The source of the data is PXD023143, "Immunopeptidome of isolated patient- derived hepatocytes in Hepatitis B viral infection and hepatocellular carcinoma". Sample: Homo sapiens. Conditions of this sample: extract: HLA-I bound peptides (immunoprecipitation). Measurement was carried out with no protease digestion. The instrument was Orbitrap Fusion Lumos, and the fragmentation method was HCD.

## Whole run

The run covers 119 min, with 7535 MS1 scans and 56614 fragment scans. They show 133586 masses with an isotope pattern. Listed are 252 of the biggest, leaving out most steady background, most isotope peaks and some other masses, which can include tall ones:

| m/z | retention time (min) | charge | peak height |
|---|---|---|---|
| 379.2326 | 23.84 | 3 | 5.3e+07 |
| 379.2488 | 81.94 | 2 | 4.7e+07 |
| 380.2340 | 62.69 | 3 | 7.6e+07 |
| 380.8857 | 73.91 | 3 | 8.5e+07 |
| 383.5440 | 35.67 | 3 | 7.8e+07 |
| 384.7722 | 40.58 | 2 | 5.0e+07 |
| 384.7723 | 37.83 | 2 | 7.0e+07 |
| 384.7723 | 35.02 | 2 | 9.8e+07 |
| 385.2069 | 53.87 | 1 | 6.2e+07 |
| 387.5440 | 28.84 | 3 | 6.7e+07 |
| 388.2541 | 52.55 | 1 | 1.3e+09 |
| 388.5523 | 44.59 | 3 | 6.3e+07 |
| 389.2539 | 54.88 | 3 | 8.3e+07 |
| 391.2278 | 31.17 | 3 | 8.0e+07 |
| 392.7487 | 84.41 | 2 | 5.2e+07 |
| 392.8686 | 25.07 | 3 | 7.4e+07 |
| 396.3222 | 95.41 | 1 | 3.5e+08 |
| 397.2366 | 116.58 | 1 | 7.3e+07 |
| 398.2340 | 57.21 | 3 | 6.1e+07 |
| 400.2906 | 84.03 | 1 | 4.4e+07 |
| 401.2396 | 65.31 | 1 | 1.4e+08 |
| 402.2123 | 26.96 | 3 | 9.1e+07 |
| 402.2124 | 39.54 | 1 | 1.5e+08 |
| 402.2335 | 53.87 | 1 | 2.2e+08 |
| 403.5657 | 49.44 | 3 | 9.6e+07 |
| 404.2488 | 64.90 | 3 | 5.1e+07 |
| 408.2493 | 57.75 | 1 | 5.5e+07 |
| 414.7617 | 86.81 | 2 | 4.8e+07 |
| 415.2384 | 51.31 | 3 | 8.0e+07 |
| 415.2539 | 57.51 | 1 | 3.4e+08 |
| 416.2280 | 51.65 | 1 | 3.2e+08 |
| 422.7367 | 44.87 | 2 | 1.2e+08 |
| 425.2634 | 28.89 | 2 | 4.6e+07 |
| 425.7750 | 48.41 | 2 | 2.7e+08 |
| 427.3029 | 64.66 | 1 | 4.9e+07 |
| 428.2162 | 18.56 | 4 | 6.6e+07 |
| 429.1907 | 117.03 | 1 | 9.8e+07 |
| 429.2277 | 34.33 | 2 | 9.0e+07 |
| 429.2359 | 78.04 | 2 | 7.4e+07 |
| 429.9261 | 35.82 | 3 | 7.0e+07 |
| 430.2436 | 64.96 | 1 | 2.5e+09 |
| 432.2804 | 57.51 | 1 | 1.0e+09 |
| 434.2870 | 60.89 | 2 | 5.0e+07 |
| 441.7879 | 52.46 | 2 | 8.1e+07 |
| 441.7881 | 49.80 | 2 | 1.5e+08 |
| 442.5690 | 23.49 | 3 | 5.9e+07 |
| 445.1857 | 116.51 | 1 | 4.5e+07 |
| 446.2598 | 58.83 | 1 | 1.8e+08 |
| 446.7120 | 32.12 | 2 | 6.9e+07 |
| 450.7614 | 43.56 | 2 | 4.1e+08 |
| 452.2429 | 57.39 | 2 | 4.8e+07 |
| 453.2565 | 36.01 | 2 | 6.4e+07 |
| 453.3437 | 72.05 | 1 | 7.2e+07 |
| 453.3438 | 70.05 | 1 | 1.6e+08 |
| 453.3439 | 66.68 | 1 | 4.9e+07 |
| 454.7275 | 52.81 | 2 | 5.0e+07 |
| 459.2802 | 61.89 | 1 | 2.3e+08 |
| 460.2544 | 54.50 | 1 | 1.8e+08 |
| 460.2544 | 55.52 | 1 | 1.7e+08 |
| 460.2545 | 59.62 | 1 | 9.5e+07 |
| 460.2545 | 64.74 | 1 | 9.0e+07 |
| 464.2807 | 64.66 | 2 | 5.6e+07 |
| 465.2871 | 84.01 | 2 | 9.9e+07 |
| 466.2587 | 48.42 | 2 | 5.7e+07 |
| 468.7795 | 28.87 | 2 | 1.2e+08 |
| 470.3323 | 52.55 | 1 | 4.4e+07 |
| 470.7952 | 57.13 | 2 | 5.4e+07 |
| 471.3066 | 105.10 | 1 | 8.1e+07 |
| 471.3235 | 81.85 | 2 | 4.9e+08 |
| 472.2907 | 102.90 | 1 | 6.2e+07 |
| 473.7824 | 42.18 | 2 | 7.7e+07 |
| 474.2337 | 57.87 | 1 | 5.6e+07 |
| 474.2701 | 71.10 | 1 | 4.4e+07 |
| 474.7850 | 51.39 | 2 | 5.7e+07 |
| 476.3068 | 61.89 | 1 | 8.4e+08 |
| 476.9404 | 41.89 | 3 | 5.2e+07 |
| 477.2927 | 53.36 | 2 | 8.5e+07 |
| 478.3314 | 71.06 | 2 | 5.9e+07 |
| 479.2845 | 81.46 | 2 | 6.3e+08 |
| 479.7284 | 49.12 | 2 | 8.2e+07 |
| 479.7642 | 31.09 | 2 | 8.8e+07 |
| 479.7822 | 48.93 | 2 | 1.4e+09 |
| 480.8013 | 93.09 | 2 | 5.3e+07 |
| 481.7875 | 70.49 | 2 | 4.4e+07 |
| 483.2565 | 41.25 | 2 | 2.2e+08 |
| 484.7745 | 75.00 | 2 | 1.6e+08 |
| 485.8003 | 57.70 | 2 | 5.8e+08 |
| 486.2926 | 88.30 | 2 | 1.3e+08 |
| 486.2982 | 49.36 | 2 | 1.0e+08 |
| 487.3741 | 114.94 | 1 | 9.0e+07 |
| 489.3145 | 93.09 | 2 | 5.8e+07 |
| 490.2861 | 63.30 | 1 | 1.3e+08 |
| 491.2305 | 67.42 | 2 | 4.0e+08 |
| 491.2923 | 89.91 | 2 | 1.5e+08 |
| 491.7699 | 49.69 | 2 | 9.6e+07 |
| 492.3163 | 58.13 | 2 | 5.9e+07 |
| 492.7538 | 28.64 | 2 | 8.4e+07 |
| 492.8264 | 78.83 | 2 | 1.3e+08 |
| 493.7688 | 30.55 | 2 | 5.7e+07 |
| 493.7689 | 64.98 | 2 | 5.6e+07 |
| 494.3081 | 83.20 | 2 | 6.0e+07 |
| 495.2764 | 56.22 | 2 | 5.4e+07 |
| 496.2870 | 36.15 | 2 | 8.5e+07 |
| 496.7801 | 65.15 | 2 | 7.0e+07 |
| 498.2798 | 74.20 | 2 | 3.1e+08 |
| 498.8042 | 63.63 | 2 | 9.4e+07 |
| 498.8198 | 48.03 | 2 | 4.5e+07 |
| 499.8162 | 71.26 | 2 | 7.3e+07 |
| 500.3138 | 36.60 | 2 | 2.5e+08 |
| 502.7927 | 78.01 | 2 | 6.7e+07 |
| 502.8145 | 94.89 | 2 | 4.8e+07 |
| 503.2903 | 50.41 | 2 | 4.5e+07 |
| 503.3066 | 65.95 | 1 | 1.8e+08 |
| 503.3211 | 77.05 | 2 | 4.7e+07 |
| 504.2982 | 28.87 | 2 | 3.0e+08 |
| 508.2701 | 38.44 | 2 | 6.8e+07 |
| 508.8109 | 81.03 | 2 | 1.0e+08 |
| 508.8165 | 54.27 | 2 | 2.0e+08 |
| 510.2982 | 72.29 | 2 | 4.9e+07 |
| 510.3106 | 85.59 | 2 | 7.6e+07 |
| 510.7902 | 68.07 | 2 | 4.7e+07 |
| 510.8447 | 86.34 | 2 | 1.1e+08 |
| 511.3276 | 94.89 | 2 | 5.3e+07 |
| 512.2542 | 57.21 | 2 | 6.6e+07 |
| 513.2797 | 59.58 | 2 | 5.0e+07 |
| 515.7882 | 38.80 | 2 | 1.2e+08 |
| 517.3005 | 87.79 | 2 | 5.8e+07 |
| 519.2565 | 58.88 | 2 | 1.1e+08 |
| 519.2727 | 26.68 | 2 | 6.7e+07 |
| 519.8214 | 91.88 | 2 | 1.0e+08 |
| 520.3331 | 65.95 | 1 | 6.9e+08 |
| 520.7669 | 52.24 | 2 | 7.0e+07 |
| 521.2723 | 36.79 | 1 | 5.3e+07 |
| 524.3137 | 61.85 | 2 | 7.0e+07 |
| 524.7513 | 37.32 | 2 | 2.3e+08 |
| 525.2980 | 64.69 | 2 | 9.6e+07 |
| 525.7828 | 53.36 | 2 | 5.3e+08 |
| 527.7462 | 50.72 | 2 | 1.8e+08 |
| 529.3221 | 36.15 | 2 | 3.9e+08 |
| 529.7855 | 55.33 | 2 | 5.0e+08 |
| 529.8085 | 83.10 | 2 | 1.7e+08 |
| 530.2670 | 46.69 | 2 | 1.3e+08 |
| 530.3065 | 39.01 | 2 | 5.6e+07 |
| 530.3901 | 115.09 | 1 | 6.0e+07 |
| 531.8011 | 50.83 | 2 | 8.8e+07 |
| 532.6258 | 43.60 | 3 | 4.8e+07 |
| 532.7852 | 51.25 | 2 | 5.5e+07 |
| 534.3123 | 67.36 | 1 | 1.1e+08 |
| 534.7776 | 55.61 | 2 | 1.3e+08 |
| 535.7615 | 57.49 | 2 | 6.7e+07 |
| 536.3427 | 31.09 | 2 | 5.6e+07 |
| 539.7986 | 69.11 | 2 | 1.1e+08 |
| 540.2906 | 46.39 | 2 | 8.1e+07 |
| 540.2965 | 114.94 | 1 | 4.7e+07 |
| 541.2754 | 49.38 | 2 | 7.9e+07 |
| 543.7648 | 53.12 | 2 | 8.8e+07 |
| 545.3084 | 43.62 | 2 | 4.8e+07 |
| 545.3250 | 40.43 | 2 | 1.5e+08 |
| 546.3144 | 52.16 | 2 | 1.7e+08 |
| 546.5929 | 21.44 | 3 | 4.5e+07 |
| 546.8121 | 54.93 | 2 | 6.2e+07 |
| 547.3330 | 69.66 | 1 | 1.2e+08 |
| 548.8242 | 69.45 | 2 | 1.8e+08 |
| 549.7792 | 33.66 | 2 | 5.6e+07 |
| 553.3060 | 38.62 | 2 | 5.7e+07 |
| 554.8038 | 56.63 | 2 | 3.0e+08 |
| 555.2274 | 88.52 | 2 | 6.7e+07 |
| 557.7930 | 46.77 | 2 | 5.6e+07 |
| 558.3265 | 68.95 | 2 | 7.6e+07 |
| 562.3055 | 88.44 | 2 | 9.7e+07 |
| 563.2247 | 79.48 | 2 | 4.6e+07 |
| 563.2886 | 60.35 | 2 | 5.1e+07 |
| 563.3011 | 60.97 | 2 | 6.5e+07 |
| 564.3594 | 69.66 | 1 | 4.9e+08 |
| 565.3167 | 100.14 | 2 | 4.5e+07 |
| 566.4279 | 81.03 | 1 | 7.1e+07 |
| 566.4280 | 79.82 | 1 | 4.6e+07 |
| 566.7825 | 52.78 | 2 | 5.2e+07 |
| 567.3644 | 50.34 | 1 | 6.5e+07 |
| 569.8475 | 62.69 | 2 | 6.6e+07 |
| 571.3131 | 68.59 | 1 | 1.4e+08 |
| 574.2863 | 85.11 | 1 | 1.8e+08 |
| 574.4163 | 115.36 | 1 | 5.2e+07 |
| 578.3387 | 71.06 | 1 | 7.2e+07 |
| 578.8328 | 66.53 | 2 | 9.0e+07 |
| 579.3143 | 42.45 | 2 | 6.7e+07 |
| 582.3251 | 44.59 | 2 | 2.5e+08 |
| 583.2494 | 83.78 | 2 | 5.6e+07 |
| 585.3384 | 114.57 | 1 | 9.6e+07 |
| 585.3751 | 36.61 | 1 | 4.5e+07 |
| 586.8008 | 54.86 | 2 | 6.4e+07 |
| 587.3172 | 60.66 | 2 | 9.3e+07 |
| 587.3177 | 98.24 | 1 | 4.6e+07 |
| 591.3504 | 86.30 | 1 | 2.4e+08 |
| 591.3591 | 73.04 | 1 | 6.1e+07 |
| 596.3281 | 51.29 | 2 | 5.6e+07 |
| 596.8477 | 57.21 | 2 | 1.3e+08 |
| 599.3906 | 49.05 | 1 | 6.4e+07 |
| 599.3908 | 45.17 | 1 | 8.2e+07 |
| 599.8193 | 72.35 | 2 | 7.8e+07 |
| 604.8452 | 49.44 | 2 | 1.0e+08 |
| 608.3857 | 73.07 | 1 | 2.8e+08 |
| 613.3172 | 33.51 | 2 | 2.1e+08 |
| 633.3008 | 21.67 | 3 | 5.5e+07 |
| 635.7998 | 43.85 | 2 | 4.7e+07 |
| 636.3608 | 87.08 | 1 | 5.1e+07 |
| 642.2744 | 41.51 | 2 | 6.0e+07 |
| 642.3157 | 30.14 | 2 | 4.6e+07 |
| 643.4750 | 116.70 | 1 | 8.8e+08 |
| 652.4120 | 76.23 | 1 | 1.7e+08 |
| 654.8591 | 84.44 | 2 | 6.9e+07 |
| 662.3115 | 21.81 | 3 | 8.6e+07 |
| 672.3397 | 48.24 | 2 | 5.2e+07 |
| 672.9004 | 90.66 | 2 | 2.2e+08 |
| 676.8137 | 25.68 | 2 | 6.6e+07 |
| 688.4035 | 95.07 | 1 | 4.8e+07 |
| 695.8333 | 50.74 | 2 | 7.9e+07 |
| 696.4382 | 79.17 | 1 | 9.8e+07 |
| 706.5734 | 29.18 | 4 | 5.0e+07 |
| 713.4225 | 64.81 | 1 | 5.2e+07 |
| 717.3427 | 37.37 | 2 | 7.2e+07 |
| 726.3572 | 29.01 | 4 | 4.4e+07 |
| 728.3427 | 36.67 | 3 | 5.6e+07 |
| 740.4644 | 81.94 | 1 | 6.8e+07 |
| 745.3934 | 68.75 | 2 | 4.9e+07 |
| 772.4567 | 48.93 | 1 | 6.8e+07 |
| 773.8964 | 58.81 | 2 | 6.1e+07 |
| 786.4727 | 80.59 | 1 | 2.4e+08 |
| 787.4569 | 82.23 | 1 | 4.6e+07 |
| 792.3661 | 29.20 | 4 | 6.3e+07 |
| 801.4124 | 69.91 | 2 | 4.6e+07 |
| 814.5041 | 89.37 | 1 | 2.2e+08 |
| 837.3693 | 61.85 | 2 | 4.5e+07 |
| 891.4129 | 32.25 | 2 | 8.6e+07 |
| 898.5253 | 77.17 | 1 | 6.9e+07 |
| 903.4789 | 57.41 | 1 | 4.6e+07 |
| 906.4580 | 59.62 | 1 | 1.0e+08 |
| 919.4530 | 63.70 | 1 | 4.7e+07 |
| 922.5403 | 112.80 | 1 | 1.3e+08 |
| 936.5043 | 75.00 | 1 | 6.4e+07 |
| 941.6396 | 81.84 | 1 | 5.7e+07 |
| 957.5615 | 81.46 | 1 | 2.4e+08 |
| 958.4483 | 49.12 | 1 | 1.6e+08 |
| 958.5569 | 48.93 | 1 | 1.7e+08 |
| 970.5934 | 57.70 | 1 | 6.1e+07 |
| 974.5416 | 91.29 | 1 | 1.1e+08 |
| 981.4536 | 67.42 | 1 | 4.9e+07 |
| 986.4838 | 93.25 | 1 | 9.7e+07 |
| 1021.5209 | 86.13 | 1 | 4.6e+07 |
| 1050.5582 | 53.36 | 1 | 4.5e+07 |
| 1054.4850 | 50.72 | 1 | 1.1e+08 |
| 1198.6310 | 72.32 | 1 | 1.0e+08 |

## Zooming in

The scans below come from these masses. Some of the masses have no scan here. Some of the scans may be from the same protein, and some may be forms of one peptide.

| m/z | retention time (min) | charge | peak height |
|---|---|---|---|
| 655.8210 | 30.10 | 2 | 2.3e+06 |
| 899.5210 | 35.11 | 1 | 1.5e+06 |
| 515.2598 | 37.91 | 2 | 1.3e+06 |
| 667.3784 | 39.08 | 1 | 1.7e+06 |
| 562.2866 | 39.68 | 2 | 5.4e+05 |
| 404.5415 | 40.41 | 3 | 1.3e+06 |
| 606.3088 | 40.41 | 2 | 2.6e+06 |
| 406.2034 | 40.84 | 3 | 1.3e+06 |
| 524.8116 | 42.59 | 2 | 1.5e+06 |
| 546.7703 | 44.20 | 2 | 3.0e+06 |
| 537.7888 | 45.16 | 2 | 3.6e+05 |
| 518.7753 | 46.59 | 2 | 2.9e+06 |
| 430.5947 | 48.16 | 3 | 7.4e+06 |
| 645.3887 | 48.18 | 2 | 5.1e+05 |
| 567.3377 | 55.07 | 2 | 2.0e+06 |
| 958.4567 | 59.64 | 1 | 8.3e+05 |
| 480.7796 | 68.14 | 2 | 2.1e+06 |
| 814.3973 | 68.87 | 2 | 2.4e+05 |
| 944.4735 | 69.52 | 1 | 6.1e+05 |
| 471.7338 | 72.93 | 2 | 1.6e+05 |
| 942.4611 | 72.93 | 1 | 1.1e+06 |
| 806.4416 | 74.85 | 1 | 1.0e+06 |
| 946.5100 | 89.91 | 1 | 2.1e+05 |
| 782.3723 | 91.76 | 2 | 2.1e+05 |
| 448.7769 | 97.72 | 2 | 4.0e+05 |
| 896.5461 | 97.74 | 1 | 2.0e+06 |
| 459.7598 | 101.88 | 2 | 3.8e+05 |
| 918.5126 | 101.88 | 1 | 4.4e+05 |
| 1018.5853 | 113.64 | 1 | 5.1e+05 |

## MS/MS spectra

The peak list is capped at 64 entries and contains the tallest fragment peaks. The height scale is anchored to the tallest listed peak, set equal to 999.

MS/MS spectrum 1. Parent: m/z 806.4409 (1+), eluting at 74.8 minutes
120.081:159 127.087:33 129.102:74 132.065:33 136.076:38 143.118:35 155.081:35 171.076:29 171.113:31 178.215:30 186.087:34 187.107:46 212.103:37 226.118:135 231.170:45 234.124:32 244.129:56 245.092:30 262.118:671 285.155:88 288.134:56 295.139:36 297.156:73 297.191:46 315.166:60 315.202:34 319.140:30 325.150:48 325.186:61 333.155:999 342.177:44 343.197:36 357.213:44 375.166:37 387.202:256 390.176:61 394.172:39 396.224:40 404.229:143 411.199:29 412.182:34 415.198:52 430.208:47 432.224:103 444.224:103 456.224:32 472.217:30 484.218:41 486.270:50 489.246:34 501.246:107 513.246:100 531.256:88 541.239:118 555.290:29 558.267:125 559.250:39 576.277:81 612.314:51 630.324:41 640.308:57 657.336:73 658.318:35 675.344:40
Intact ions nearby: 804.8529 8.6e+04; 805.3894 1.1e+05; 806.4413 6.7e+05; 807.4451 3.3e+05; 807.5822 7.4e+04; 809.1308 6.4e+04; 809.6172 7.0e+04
Fragment ions: 333.16 -> b3; 262.12 -> b2; 120.08 -> imm. F; 404.23 -> a4; 226.12 -> internal-VGS-18; 558.27 -> b6-18; 432.22 -> b4; 285.16 -> internal-NAV; 576.28 -> b6; 657.34 -> b7-18; 315.17 -> internal-AVGS; 244.13 -> internal-VGS; 415.20 -> b4-17; 187.11 -> internal-SV; 231.17 -> y2; 357.21 -> y4-18; 342.18 -> internal-NAVG; 675.34 -> b7; 559.25 -> b6-17; 343.20 -> internal-VGSV; 143.12 -> internal-AV-28; 658.32 -> b7-17; 186.09 -> internal-NA; 489.25 -> b5; 234.12 -> a2; 171.11 -> internal-AV; 472.22 -> b5-17
Putative peptide: FNAVGSVL
Est. probability: 0.98
Protein: Vacuolar protein sorting-associated protein 33A (VPS33A, Q96AX1)

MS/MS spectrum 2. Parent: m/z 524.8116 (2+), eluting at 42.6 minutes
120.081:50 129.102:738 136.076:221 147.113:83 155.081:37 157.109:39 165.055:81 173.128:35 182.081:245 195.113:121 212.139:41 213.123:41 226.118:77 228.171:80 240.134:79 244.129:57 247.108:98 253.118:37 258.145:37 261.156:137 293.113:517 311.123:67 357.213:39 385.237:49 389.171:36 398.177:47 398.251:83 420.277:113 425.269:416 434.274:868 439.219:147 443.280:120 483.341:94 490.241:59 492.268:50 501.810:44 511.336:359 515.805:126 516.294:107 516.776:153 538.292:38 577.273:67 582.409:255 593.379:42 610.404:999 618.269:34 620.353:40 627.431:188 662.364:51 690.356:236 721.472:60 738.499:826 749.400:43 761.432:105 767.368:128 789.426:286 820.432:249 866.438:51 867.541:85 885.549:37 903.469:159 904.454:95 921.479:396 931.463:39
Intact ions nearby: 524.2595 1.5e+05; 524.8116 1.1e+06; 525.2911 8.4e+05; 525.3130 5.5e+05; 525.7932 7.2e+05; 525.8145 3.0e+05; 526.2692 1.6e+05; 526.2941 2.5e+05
Fragment ions: 610.40 -> b5; 434.27 -> b7^2; 738.50 -> b6; 293.11 -> y2-18; 425.27 -> b7-18^2; 511.34 -> b4; 582.41 -> a5; 182.08 -> y1; 136.08 -> imm. Y; 439.22 -> y3; 515.81 -> prec-18^2; 516.29 -> prec-17^2; 483.34 -> a4; 867.54 -> b7; 398.25 -> b3; 228.17 -> internal-VK; 240.13 -> internal-KE-18; 311.12 -> y2; 721.47 -> b6-17; 593.38 -> b5-17; 357.21 -> internal-VKE; 538.29 -> y4; 258.15 -> internal-KE
Putative peptide: RQLIVKEY
Est. probability: 0.99
Protein: Annexin A3 (ANXA3, P12429)
Likely also present: RAFDSIVNK/2 at m/z 525.29, with 147.11 -> y1; 261.16 -> y2; 490.24 -> b4; 577.27 -> b5; 690.36 -> b6; 789.43 -> b7; 903.47 -> b8

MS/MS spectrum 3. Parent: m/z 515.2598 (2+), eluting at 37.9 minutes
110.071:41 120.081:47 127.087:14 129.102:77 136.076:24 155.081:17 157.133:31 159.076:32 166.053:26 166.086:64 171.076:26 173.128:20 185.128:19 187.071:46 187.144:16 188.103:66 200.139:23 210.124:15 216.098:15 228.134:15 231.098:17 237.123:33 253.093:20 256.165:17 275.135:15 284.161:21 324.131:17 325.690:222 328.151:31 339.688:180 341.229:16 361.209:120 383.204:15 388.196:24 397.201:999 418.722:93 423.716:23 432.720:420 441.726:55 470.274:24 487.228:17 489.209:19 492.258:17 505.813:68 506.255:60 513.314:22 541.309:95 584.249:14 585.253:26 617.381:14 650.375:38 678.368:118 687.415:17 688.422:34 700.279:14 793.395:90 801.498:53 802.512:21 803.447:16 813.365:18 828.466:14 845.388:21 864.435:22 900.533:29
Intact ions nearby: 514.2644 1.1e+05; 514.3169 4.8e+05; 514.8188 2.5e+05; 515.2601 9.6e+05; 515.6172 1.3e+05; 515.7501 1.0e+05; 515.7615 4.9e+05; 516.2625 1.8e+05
Fragment ions: 397.20 -> b7^2; 432.72 -> b8^2; 339.69 -> b6^2; 678.37 -> b6; 541.31 -> b5; 793.40 -> b7; 166.09 -> y1; 506.26 -> prec-18^2; 120.08 -> imm. F; 187.07 -> internal-DA; 110.07 -> imm. H; 650.38 -> a6; 237.12 -> y2; 159.08 -> internal-DA-28; 157.13 -> a2; 470.27 -> b4; 388.20 -> b7-18^2; 423.72 -> b8-18^2; 513.31 -> a5; 864.44 -> b8; 845.39 -> y7; 253.09 -> internal-HD; 489.21 -> y4; 185.13 -> b2; 324.13 -> internal-AHD; 341.23 -> b3
Putative peptide: ALREAHDAF
Est. probability: 0.99
Protein: Spectrin alpha chain, non-erythrocytic 1 (SPTAN1, Q13813)

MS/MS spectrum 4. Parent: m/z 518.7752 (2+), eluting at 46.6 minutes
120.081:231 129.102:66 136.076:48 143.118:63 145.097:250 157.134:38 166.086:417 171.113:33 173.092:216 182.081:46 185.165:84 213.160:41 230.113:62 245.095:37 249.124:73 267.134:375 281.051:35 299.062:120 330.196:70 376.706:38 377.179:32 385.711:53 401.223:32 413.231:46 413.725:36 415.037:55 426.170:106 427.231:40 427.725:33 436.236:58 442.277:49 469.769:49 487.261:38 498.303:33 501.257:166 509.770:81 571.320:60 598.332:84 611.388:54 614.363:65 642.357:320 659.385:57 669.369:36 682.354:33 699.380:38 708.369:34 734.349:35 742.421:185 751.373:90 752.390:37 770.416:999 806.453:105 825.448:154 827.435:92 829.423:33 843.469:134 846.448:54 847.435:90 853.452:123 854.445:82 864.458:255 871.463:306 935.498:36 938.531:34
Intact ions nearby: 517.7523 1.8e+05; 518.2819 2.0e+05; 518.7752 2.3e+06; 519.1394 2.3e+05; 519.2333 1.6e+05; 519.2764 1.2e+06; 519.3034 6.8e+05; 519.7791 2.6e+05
Fragment ions: 770.42 -> b7; 166.09 -> y1; 267.13 -> y2; 642.36 -> b6; 871.46 -> b8; 864.46 -> y7; 145.10 -> a2; 120.08 -> imm. F; 173.09 -> b2; 742.42 -> a7; 843.47 -> a8; 853.45 -> b8-18; 751.37 -> y6; 847.44 -> y7-17; 854.45 -> b8-17; 509.77 -> prec-18^2; 249.12 -> y2-18; 614.36 -> a6; 230.11 -> internal-QT; 571.32 -> b5; 436.24 -> b8^2; 846.45 -> y7-18; 385.71 -> b7^2; 442.28 -> b4; 427.23 -> b8-18^2; 376.71 -> b7-18^2; 935.50 -> y8; 734.35 -> y6-17; 427.73 -> b8-17^2; 377.18 -> y3-18
Putative peptide: TAIREAQTF
Est. probability: 0.99
Protein: Tyrosine-protein kinase BAZ1B (BAZ1B, Q9UIG0)

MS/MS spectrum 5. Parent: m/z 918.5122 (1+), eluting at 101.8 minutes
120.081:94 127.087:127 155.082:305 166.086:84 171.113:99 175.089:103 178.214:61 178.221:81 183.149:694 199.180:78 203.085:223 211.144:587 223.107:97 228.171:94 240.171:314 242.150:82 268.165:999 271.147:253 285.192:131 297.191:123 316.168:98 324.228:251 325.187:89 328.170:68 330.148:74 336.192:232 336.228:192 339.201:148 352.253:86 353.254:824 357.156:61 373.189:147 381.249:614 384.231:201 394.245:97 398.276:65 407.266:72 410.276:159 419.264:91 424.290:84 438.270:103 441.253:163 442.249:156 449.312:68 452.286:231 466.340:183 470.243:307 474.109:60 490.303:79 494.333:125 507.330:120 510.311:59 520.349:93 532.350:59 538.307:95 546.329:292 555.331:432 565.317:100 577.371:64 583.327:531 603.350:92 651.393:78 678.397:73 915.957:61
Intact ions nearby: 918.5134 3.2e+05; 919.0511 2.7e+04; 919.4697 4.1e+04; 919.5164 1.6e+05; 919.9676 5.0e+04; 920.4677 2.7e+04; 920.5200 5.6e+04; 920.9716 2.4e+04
Fragment ions: 268.17 -> internal-IGP; 381.25 -> internal-IGPI; 583.33 -> b6; 555.33 -> a6; 470.24 -> b5; 546.33 -> y5; 324.23 -> internal-PII; 336.19 -> y3; 203.09 -> b2; 442.25 -> a5; 373.19 -> b4; 175.09 -> a2; 565.32 -> b6-18; 316.17 -> b3; 223.11 -> y2; 120.08 -> imm. F; 603.35 -> y6; 166.09 -> y1; 678.40 -> b7-18
Putative peptide: AMIGPIIGF
Est. probability: 0.99
Protein: Solute carrier organic anion transporter family member 1B1 (SLCO1B1, Q9Y6L6)

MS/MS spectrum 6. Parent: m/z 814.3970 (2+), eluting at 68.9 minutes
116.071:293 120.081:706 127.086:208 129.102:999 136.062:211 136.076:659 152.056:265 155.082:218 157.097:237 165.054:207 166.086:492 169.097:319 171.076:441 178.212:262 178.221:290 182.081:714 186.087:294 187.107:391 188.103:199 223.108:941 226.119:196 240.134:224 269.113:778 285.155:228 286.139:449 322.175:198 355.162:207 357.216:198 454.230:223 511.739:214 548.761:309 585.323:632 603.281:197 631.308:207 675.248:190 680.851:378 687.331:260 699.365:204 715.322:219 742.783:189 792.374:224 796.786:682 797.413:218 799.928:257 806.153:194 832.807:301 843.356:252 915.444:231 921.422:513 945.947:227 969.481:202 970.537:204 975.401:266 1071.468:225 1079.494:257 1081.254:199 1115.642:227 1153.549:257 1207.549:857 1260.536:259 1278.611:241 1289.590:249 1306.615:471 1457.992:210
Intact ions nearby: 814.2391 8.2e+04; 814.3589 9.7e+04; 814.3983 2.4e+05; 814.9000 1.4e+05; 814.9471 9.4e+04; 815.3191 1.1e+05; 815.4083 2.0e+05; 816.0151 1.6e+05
Fragment ions: 223.11 -> y2; 1207.55 -> b10; 120.08 -> imm. F; 136.08 -> imm. Y; 921.42 -> b7; 166.09 -> y1; 1306.62 -> b11; 1079.49 -> b9; 1289.59 -> b11-17; 285.16 -> internal-GQV; 792.37 -> b6; 511.74 -> b8^2; 322.18 -> y3
Putative peptide: YEKLEEETGQVVGF
Est. probability: 0.99
Protein: Dimethylglycine dehydrogenase, mitochondrial (DMGDH, Q9UI17)

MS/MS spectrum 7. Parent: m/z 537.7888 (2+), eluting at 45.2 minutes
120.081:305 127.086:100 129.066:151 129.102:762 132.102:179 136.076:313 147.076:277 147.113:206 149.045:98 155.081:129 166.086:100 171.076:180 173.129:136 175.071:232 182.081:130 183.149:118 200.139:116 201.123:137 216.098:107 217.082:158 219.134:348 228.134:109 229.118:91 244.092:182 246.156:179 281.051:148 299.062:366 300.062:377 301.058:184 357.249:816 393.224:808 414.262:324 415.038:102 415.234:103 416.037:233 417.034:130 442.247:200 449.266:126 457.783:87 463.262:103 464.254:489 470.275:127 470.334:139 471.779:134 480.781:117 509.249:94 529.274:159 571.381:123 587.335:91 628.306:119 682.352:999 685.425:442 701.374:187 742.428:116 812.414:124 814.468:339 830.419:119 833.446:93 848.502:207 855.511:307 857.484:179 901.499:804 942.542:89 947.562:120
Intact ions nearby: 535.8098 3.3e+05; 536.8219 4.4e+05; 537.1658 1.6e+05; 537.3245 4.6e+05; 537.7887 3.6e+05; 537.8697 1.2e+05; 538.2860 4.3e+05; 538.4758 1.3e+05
Fragment ions: 682.35 -> b6; 393.22 -> y3; 120.08 -> imm. F; 529.27 -> prec-17^2; 470.28 -> b4; 166.09 -> y1
Putative peptide: RIAEPDARF
Est. probability: 0.80
Lower-ranked matches: anything else 0.20
Protein: Cysteine-rich motor neuron 1 protein (CRIM1, Q9NZV1), if the peptide is right

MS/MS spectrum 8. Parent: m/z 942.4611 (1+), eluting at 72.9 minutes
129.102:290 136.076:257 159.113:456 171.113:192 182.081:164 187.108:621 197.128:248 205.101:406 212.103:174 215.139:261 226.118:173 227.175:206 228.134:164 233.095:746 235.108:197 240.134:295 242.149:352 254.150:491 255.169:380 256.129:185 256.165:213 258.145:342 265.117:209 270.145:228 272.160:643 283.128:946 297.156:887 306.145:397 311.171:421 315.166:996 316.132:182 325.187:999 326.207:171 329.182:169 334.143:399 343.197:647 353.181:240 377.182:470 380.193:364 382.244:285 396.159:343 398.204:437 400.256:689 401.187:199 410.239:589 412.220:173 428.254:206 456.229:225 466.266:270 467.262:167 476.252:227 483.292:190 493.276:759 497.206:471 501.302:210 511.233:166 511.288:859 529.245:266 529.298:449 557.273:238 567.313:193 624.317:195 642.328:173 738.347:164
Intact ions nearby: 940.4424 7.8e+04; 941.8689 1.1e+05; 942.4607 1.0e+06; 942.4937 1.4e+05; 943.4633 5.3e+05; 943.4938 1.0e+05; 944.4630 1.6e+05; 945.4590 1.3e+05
Fragment ions: 315.17 -> b4; 283.13 -> y2; 297.16 -> b4-18; 511.29 -> b6-18; 400.26 -> a5; 343.20 -> internal-AGLT; 272.16 -> internal-GLT; 187.11 -> b2; 410.24 -> b5-18; 254.15 -> internal-GLT-18; 497.21 -> y4-18; 159.11 -> a2; 529.30 -> b6; 334.14 -> internal-TMT; 242.15 -> internal-AGL; 396.16 -> y3-18; 258.15 -> b3; 136.08 -> imm. Y; 501.30 -> a6; 265.12 -> y2-18; 428.25 -> b5; 316.13 -> internal-TMT-18; 642.33 -> b7-18; 182.08 -> y1; 228.13 -> internal-VAG; 738.35 -> y7-18
Putative peptide: SVAGLTMTY
Est. probability: 0.99
Protein: Solute carrier organic anion transporter family member 1B1 (SLCO1B1, Q9Y6L6)

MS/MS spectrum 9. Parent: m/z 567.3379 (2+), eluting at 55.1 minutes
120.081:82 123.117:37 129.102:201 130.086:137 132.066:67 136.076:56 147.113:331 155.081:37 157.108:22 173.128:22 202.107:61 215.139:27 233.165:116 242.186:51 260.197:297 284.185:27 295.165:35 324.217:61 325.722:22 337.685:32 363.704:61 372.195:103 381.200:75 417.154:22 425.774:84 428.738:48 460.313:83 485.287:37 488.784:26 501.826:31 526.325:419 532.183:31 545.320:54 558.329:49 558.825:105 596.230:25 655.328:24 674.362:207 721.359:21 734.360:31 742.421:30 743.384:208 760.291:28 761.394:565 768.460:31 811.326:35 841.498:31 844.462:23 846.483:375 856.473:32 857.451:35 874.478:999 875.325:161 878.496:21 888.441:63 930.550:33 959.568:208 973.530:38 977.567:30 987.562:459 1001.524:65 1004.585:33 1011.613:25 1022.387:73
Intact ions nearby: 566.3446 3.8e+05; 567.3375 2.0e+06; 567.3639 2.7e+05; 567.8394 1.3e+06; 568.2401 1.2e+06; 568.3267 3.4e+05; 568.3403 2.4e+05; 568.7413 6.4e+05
Fragment ions: 874.48 -> b8; 761.39 -> b7; 987.56 -> b9; 846.48 -> a8; 147.11 -> y1; 260.20 -> y2; 959.57 -> a9; 743.38 -> b7-18; 674.36 -> b6; 129.10 -> y1-18; 130.09 -> y1-17; 558.83 -> prec-17^2; 372.20 -> b7-18^2; 460.31 -> y4; 120.08 -> imm. F; 381.20 -> b7^2; 545.32 -> b5; 242.19 -> y2-18; 558.33 -> prec-18^2; 428.74 -> b8-18^2; 857.45 -> b8-17; 337.69 -> b6^2; 856.47 -> b8-18; 977.57 -> y9; 878.50 -> y8
Putative peptide: RVFAAESIIK
Est. probability: 0.99
Protein: Chromobox protein homolog 6 (CBX6, O95503)
Likely also present: LFDDIDHNM(+15.99)/2 at m/z 568.24, with 417.15 -> y3; 532.18 -> y4; 760.29 -> y6; 875.33 -> y7; 1022.39 -> y8

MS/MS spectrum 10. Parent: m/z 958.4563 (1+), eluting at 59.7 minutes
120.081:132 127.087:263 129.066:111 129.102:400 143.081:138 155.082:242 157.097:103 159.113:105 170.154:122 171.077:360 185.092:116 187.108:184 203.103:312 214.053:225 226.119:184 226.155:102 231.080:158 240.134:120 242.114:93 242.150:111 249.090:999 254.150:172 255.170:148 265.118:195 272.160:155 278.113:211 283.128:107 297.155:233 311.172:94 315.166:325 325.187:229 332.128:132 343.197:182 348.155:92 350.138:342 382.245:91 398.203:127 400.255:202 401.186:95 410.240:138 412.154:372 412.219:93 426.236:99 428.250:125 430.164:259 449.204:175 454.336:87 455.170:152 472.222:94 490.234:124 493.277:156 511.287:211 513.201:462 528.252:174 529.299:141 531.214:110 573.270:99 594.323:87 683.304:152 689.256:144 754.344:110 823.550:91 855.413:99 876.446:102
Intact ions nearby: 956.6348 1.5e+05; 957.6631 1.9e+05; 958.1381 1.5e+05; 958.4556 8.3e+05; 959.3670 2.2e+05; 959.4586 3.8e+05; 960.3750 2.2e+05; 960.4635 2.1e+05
Compared with scan 8, the neutral mass is about 16.00 Da heavier. Shared peaks include scan 8's b2, b4, b5, b6 and y2.
Fragment ions: 513.20 -> y4-18; 412.15 -> y3-18; 350.14 -> internal-TM(+15.99)T; 315.17 -> b4; 430.16 -> y3; 297.16 -> b4-18; 511.29 -> b6-18; 400.26 -> a5; 265.12 -> y2-18; 187.11 -> b2; 343.20 -> internal-AGLT; 254.15 -> internal-GLT-18; 272.16 -> internal-GLT; 683.30 -> y6-18; 529.30 -> b6; 410.24 -> b5-18; 332.13 -> internal-TM(+15.99)T-18; 428.25 -> b5; 242.15 -> internal-AGL; 531.21 -> y4; 754.34 -> y7-18; 283.13 -> y2; 159.11 -> a2
Putative peptide: SVAGLTM(+15.99)TY
Est. probability: 0.99
Protein: Solute carrier organic anion transporter family member 1B1 (SLCO1B1, Q9Y6L6)

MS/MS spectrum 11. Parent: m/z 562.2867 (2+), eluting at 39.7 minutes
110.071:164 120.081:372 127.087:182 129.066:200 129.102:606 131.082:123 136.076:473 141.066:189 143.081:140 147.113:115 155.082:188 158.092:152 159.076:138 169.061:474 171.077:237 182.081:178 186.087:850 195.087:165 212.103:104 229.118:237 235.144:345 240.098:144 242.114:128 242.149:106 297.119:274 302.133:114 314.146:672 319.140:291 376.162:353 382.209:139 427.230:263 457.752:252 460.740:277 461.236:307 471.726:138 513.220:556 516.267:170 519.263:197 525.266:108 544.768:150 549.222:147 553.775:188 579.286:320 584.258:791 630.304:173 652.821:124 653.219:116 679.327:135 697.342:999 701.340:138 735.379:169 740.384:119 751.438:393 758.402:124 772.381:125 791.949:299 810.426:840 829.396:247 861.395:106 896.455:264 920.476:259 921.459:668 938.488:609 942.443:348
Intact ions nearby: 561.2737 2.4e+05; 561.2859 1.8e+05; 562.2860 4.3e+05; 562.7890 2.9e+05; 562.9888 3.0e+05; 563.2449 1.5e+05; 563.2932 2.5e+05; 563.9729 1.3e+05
Fragment ions: 697.34 -> y6; 186.09 -> b2; 810.43 -> y7; 584.26 -> y5; 314.15 -> b3; 921.46 -> y8-17; 938.49 -> y8; 513.22 -> y4; 169.06 -> b2-17; 136.08 -> imm. Y; 376.16 -> y3; 461.24 -> y8-17^2; 319.14 -> y2; 297.12 -> b3-17; 427.23 -> b4; 553.78 -> prec-17^2; 182.08 -> y1; 195.09 -> internal-HG; 110.07 -> imm. H; 158.09 -> a2; 525.27 -> y9-17^2; 242.15 -> internal-QL
Putative peptide: GQQLLAHGHY
Est. probability: 0.99
Protein: Spectrin alpha chain, non-erythrocytic 1 (SPTAN1, Q13813)

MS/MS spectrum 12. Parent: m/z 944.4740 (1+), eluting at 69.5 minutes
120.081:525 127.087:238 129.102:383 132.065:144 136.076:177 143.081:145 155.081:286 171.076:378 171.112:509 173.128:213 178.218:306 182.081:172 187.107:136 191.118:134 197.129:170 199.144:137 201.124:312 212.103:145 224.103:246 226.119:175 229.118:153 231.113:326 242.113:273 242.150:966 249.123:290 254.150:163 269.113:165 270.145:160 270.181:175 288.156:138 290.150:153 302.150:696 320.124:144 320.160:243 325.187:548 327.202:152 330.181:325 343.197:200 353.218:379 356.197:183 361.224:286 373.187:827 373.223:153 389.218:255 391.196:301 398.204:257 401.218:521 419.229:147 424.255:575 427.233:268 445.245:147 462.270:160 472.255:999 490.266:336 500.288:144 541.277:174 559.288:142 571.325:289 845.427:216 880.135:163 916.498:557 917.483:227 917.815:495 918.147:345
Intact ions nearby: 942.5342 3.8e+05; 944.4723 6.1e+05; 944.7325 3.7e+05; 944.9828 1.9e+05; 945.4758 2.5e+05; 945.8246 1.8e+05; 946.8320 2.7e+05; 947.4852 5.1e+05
Fragment ions: 472.26 -> b5-18; 242.15 -> b3; 302.15 -> internal-AFT-18; 120.08 -> imm. F; 171.11 -> b2; 490.27 -> b5; 391.20 -> internal-AAFT; 571.33 -> b6-18; 361.22 -> a4; 389.22 -> b4; 320.16 -> internal-AFT; 136.08 -> imm. Y; 182.08 -> y1; 269.11 -> y2; 462.27 -> a5; 270.15 -> internal-TVS-18; 290.15 -> internal-AAF; 419.23 -> internal-AFTV; 288.16 -> internal-TVS
Putative peptide: VAAFTVSSY
Est. probability: 0.99
Protein: Oxysterol-binding protein 1 (OSBP, P22059)

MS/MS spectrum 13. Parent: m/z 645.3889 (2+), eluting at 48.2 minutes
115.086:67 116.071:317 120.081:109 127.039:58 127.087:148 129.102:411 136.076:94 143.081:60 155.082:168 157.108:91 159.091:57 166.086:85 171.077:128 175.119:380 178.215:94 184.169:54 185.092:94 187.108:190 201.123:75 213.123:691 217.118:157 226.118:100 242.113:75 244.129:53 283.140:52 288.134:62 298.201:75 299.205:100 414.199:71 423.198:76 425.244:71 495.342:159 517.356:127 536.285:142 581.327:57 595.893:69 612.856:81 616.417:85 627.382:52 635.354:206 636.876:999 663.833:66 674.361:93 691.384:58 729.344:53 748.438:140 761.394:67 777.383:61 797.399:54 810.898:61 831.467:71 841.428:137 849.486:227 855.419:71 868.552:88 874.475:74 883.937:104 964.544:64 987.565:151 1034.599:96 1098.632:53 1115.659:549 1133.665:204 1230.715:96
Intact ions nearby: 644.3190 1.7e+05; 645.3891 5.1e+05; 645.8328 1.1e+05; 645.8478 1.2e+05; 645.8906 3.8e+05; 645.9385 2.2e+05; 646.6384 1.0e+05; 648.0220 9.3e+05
Against scan 9, this peptide measures about 156.10 Da heavier. Shared peaks include that scan's b6, b7, b8 and b9. Shifted by that mass: that scan's y4 to 616.42 (y5 here), y8 to 1034.60 (y9 here), y9 to 1133.67 (y10 here).
Fragment ions: 636.88 -> prec-17^2; 1115.66 -> b10; 175.12 -> y1; 1133.67 -> y10; 987.57 -> b9; 120.08 -> imm. F; 1034.60 -> y9; 674.36 -> b6; 157.11 -> y1-18; 616.42 -> y5; 874.48 -> b8; 761.39 -> b7; 1098.63 -> b10-17
Putative peptide: RVFAAESIIKR
Est. probability: 0.99
Protein: Chromobox protein homolog 6 (CBX6, O95503)

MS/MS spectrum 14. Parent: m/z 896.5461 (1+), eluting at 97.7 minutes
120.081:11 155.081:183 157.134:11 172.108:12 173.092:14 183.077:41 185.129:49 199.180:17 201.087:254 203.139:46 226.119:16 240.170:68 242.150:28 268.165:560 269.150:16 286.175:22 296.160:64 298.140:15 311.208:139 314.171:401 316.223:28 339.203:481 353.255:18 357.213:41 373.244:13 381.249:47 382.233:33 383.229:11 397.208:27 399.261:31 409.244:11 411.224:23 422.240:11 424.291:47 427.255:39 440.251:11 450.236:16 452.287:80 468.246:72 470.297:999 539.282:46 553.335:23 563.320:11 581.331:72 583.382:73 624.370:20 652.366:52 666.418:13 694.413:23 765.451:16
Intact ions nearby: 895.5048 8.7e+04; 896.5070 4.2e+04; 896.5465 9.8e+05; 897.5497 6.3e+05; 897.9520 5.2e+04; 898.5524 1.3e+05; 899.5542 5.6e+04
Fragment ions: 470.30 -> y5; 268.17 -> internal-IPG; 339.20 -> internal-PGLA; 314.17 -> b3; 201.09 -> b2; 155.08 -> internal-PG; 583.38 -> y6; 581.33 -> b6; 185.13 -> y2-18; 381.25 -> internal-IIPG; 203.14 -> y2; 427.26 -> b4; 399.26 -> a4; 242.15 -> internal-GLA; 316.22 -> y3; 694.41 -> b7; 553.34 -> a6; 286.18 -> a3; 765.45 -> b8; 173.09 -> a2; 666.42 -> a7; 373.24 -> y4; 409.24 -> b4-18; 563.32 -> b6-18
Putative peptide: EAIIPGLAL
Est. probability: 0.99
Protein: Paternally-expressed gene 3 protein (PEG3, Q9GZU2)

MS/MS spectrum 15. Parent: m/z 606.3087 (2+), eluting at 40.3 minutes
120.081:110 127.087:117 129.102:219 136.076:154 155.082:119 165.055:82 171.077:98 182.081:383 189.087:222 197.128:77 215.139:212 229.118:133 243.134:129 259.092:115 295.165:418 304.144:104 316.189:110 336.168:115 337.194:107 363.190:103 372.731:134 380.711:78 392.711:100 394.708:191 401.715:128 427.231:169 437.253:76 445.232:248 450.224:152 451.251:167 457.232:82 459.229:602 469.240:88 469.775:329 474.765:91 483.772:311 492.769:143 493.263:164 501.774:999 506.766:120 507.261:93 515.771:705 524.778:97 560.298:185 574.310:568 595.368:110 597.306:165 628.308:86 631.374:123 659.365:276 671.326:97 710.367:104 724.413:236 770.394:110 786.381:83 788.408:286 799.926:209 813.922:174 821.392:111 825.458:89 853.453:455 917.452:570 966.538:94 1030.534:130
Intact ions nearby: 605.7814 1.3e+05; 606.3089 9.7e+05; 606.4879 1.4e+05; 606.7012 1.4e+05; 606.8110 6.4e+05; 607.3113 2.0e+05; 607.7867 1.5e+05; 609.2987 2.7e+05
Fragment ions: 515.77 -> b8^2; 459.23 -> b7^2; 917.45 -> b7; 574.31 -> prec-64^2; 853.45 -> b7-64; 295.17 -> y2; 182.08 -> y1; 788.41 -> b6; 659.37 -> b5; 724.41 -> b6-64; 394.71 -> b6^2; 560.30 -> b4; 597.31 -> prec-18^2; 136.08 -> imm. Y; 450.22 -> b7-18^2; 1030.53 -> b8; 631.37 -> a5; 506.77 -> b8-18^2; 770.39 -> b6-18; 595.37 -> b5-64; 304.14 -> b2; 966.54 -> b8-64; 507.26 -> b8-17^2
Putative peptide: RM(+15.99)KQVEELY
Est. probability: 0.99
Protein: Spectrin alpha chain, non-erythrocytic 1 (SPTAN1, Q13813)

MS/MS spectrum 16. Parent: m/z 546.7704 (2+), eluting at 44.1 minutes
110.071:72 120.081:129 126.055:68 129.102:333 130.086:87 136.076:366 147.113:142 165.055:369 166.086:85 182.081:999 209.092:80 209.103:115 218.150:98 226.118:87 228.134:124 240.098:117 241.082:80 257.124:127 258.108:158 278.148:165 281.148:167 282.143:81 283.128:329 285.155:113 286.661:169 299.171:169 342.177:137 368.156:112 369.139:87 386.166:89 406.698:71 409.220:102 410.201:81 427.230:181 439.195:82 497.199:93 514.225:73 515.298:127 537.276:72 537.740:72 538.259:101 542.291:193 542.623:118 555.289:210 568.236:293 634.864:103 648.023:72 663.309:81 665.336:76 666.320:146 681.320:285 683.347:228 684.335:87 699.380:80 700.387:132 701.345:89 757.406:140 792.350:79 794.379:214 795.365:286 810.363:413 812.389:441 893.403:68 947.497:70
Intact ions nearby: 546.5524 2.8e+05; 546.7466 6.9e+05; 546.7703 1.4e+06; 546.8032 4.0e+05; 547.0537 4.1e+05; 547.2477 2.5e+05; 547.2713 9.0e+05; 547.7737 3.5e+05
Fragment ions: 182.08 -> y1; 812.39 -> b7; 136.08 -> imm. Y; 795.37 -> b7-17; 683.35 -> b6; 555.29 -> b5; 427.23 -> b4; 299.17 -> b3; 281.15 -> y2; 368.16 -> internal-QQE-18; 409.22 -> b4-18; 386.17 -> internal-QQE; 282.14 -> b3-17; 410.20 -> b4-17; 665.34 -> b6-18; 514.23 -> internal-QQQE; 537.28 -> b5-18
Putative peptide: QAVQQQEVY
Est. probability: 0.98
Protein: Spectrin alpha chain, non-erythrocytic 1 (SPTAN1, Q13813)

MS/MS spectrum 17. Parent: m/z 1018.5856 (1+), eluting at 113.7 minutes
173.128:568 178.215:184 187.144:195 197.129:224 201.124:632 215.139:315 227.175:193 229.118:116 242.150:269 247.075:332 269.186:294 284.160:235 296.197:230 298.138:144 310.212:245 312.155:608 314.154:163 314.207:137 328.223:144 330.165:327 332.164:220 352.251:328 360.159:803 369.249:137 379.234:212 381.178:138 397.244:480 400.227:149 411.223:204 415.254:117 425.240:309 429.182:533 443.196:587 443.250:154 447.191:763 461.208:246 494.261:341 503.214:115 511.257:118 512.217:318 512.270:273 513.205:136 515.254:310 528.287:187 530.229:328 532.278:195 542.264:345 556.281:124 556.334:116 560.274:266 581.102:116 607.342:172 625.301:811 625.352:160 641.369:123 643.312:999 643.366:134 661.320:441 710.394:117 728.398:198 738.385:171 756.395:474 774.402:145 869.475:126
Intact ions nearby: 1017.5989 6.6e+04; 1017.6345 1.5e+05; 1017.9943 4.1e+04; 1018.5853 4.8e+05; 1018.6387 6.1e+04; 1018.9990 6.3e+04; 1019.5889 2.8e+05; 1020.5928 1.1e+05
Fragment ions: 643.31 -> b6-18; 360.16 -> internal-LMD; 447.19 -> b4; 201.12 -> b2; 312.16 -> internal-DLT-18; 173.13 -> a2; 429.18 -> b4-18; 756.40 -> b7-18; 661.32 -> b6; 542.26 -> b5-18; 330.17 -> internal-DLT; 560.27 -> b5; 461.21 -> internal-MDLT; 310.21 -> internal-LTL-18; 332.16 -> b3; 532.28 -> a5; 227.18 -> y2-18; 443.25 -> internal-DLTL; 774.40 -> b7; 328.22 -> internal-LTL; 869.48 -> b8-18
Putative peptide: SLMDLTLLL
Est. probability: 0.99
Protein: Tubulin-specific chaperone D (TBCD, Q9BTW9)

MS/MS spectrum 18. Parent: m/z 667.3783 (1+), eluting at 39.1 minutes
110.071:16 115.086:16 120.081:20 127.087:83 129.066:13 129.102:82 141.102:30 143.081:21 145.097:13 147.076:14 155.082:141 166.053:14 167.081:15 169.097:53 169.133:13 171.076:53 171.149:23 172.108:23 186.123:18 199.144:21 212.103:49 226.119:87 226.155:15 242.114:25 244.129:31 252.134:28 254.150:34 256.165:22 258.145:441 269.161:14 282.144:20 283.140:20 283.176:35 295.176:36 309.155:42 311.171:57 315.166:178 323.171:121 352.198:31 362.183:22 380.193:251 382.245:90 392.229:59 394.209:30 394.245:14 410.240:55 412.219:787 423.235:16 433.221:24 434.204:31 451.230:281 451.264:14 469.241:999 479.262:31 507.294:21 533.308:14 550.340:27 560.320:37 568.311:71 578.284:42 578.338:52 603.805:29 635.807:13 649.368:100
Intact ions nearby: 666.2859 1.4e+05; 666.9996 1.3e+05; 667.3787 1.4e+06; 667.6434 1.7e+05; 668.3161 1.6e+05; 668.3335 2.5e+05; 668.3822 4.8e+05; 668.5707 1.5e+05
Fragment ions: 469.24 -> y6; 412.22 -> y5; 258.15 -> y3; 315.17 -> y4; 155.08 -> internal-GP; 323.17 -> internal-PGPA; 649.37 -> prec-18; 382.25 -> a5; 226.12 -> internal-GPA; 127.09 -> internal-GP-28; 568.31 -> y7; 392.23 -> b5-18; 311.17 -> internal-VGPG; 410.24 -> b5; 169.10 -> internal-PA; 212.10 -> internal-GPG; 309.16 -> internal-GPGP; 560.32 -> b7-18; 254.15 -> internal-VGP; 141.10 -> internal-PA-28; 252.13 -> internal-PGP; 171.15 -> a2; 256.17 -> b3; 199.14 -> b2; 143.08 -> y2-18; 507.29 -> b6
Putative peptide: VVGPGPAA
Est. probability: 0.99
Protein: Oxysterol-binding protein 1 (OSBP, P22059)

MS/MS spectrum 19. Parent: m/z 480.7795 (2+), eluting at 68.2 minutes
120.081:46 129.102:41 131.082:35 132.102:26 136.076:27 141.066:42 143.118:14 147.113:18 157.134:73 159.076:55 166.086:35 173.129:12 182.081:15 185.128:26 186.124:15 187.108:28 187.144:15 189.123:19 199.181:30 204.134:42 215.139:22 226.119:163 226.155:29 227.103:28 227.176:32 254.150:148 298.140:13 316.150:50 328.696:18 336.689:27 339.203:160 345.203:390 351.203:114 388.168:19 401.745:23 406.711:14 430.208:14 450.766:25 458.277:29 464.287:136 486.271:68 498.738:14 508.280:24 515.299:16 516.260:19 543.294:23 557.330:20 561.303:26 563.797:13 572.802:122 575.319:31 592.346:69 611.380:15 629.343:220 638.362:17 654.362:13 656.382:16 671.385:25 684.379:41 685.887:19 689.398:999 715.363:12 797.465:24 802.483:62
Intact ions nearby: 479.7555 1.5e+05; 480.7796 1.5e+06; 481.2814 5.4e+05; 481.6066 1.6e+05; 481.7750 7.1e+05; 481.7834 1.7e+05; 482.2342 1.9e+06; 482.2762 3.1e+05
Fragment ions: 689.40 -> y6; 345.20 -> y6^2; 226.12 -> internal-PQ; 339.20 -> internal-IPQ; 254.15 -> b3-18; 464.29 -> y4; 351.20 -> y3; 592.35 -> y5; 486.27 -> internal-PQIF; 802.48 -> y7; 159.08 -> b2; 120.08 -> imm. F; 204.13 -> y2; 141.07 -> b2-18; 129.10 -> y1-18; 131.08 -> a2; 575.32 -> y5-17; 187.11 -> y2-17; 336.69 -> y6-17^2; 401.75 -> y7^2; 543.29 -> internal-PQIFG; 215.14 -> internal-TI; 147.11 -> y1; 187.14 -> internal-TI-28; 186.12 -> y2-18
Putative peptide: GTIPQIFGK
Est. probability: 0.99
Protein: Vacuolar protein sorting-associated protein 33A (VPS33A, Q96AX1)

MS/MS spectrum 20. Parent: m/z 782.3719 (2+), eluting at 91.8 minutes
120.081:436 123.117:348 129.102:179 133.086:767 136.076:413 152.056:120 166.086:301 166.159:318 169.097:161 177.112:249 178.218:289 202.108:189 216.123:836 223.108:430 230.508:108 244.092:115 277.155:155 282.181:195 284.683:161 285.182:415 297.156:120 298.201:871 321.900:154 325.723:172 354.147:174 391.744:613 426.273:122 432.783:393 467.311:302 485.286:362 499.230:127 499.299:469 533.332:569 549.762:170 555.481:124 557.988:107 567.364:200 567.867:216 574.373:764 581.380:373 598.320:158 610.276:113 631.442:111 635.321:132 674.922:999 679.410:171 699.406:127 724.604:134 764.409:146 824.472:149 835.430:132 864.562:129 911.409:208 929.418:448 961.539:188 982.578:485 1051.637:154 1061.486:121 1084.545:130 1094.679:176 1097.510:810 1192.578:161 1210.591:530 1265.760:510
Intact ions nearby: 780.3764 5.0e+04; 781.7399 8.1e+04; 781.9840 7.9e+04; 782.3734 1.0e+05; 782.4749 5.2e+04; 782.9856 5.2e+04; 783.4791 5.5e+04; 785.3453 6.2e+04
Fragment ions: 1097.51 -> b11; 1210.59 -> b12; 929.42 -> b9; 120.08 -> imm. F; 223.11 -> y2; 166.09 -> y1; 911.41 -> b9-18; 354.15 -> y3; 1192.58 -> b12-18; 835.43 -> y8; 635.32 -> y6
Putative peptide: DDTKPDGSLPAIMGF
Est. probability: 0.90
Protein: Amine oxidase [flavin-containing] A (MAOA, P21397)

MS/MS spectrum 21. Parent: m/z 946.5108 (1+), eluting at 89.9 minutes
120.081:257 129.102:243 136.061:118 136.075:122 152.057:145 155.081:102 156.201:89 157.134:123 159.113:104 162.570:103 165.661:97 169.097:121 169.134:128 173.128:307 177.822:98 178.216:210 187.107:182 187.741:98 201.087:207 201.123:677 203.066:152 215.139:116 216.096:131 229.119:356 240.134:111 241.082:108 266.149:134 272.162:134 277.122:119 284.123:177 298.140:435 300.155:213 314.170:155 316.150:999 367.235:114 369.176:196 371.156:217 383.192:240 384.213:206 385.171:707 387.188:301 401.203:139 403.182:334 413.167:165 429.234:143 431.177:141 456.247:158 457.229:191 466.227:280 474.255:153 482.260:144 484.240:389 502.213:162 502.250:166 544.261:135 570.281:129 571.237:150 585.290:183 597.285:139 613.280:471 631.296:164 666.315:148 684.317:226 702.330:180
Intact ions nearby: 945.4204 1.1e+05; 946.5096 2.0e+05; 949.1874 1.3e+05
Fragment ions: 316.15 -> b3; 385.17 -> b4-18; 201.12 -> b2; 613.28 -> b6-18; 484.24 -> b5-18; 403.18 -> b4; 173.13 -> a2; 387.19 -> internal-SVEA; 684.32 -> b7-18; 300.16 -> internal-VEA; 702.33 -> b7; 502.25 -> b5; 631.30 -> b6; 314.17 -> internal-EAL; 474.26 -> a5; 431.18 -> internal-DSVE
Putative peptide: SLDSVEALL
Est. probability: 0.45
Lower-ranked matches: SLDSVEALI 0.45
Protein: Spectrin alpha chain, non-erythrocytic 1 (SPTAN1, Q13813)

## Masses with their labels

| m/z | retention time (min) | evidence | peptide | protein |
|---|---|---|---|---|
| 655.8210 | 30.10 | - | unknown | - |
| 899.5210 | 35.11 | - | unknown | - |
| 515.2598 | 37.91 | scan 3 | ALREAHDAF | SPTAN1 |
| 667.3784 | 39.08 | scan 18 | VVGPGPAA | OSBP |
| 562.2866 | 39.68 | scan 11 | GQQLLAHGHY | SPTAN1 |
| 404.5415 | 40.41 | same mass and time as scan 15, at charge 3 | RM(+15.99)KQVEELY | SPTAN1 |
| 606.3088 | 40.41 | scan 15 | RM(+15.99)KQVEELY | SPTAN1 |
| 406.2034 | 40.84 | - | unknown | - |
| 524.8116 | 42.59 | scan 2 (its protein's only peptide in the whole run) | RQLIVKEY | ANXA3 (rests on one peptide) |
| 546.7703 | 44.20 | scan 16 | QAVQQQEVY | SPTAN1 |
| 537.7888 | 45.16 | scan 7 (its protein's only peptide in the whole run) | RIAEPDARF (uncertain) | CRIM1, if the peptide is right (rests on one peptide) |
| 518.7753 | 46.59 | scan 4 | TAIREAQTF | BAZ1B |
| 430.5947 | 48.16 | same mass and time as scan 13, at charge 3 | RVFAAESIIKR | CBX6 |
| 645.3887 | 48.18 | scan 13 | RVFAAESIIKR | CBX6 |
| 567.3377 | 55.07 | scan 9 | RVFAAESIIK | CBX6 |
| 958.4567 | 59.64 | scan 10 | SVAGLTM(+15.99)TY | SLCO1B1 |
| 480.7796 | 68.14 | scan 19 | GTIPQIFGK | VPS33A |
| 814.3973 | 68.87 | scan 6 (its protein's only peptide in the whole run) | YEKLEEETGQVVGF | DMGDH (rests on one peptide) |
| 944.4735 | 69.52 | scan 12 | VAAFTVSSY | OSBP |
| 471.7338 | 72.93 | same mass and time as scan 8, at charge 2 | SVAGLTMTY | SLCO1B1 |
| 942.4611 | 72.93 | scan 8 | SVAGLTMTY | SLCO1B1 |
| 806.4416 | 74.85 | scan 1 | FNAVGSVL | VPS33A |
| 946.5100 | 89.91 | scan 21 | SLDSVEALL (I or L uncertain) | SPTAN1 |
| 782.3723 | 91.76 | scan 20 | DDTKPDGSLPAIMGF | MAOA |
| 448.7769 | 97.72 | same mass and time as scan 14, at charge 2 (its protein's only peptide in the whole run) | EAIIPGLAL | PEG3 (rests on one peptide) |
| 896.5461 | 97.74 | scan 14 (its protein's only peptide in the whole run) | EAIIPGLAL | PEG3 (rests on one peptide) |
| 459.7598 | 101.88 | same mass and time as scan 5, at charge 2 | AMIGPIIGF | SLCO1B1 |
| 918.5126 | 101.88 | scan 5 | AMIGPIIGF | SLCO1B1 |
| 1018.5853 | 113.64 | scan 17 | SLMDLTLLL | TBCD |

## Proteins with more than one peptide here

- Scans 1 and 19: 2 peptides of Vacuolar protein sorting-associated protein 33A (VPS33A, Q96AX1). These scans cover residues 187-195 and 304-311 of its 596 residues.
- Scans 3, 11, 15, 16 and 21: 5 peptides of Spectrin alpha chain, non-erythrocytic 1 (SPTAN1, Q13813). These scans cover residues 498-506, 1065-1073, 1168-1176, 1402-1411 and 2128-2136 of its 2472 residues.
- Scans 5, 8 and 10: 2 peptides of Solute carrier organic anion transporter family member 1B1 (SLCO1B1, Q9Y6L6). These scans cover residues 216-224 and 434-442 of its 691 residues.
- Scans 9 and 13: 2 peptides of Chromobox protein homolog 6 (CBX6, O95503). These scans cover residues 9-19 of its 412 residues.
- Scans 12 and 18: 2 peptides of Oxysterol-binding protein 1 (OSBP, P22059). These scans cover residues 9-16 and 476-484 of its 807 residues.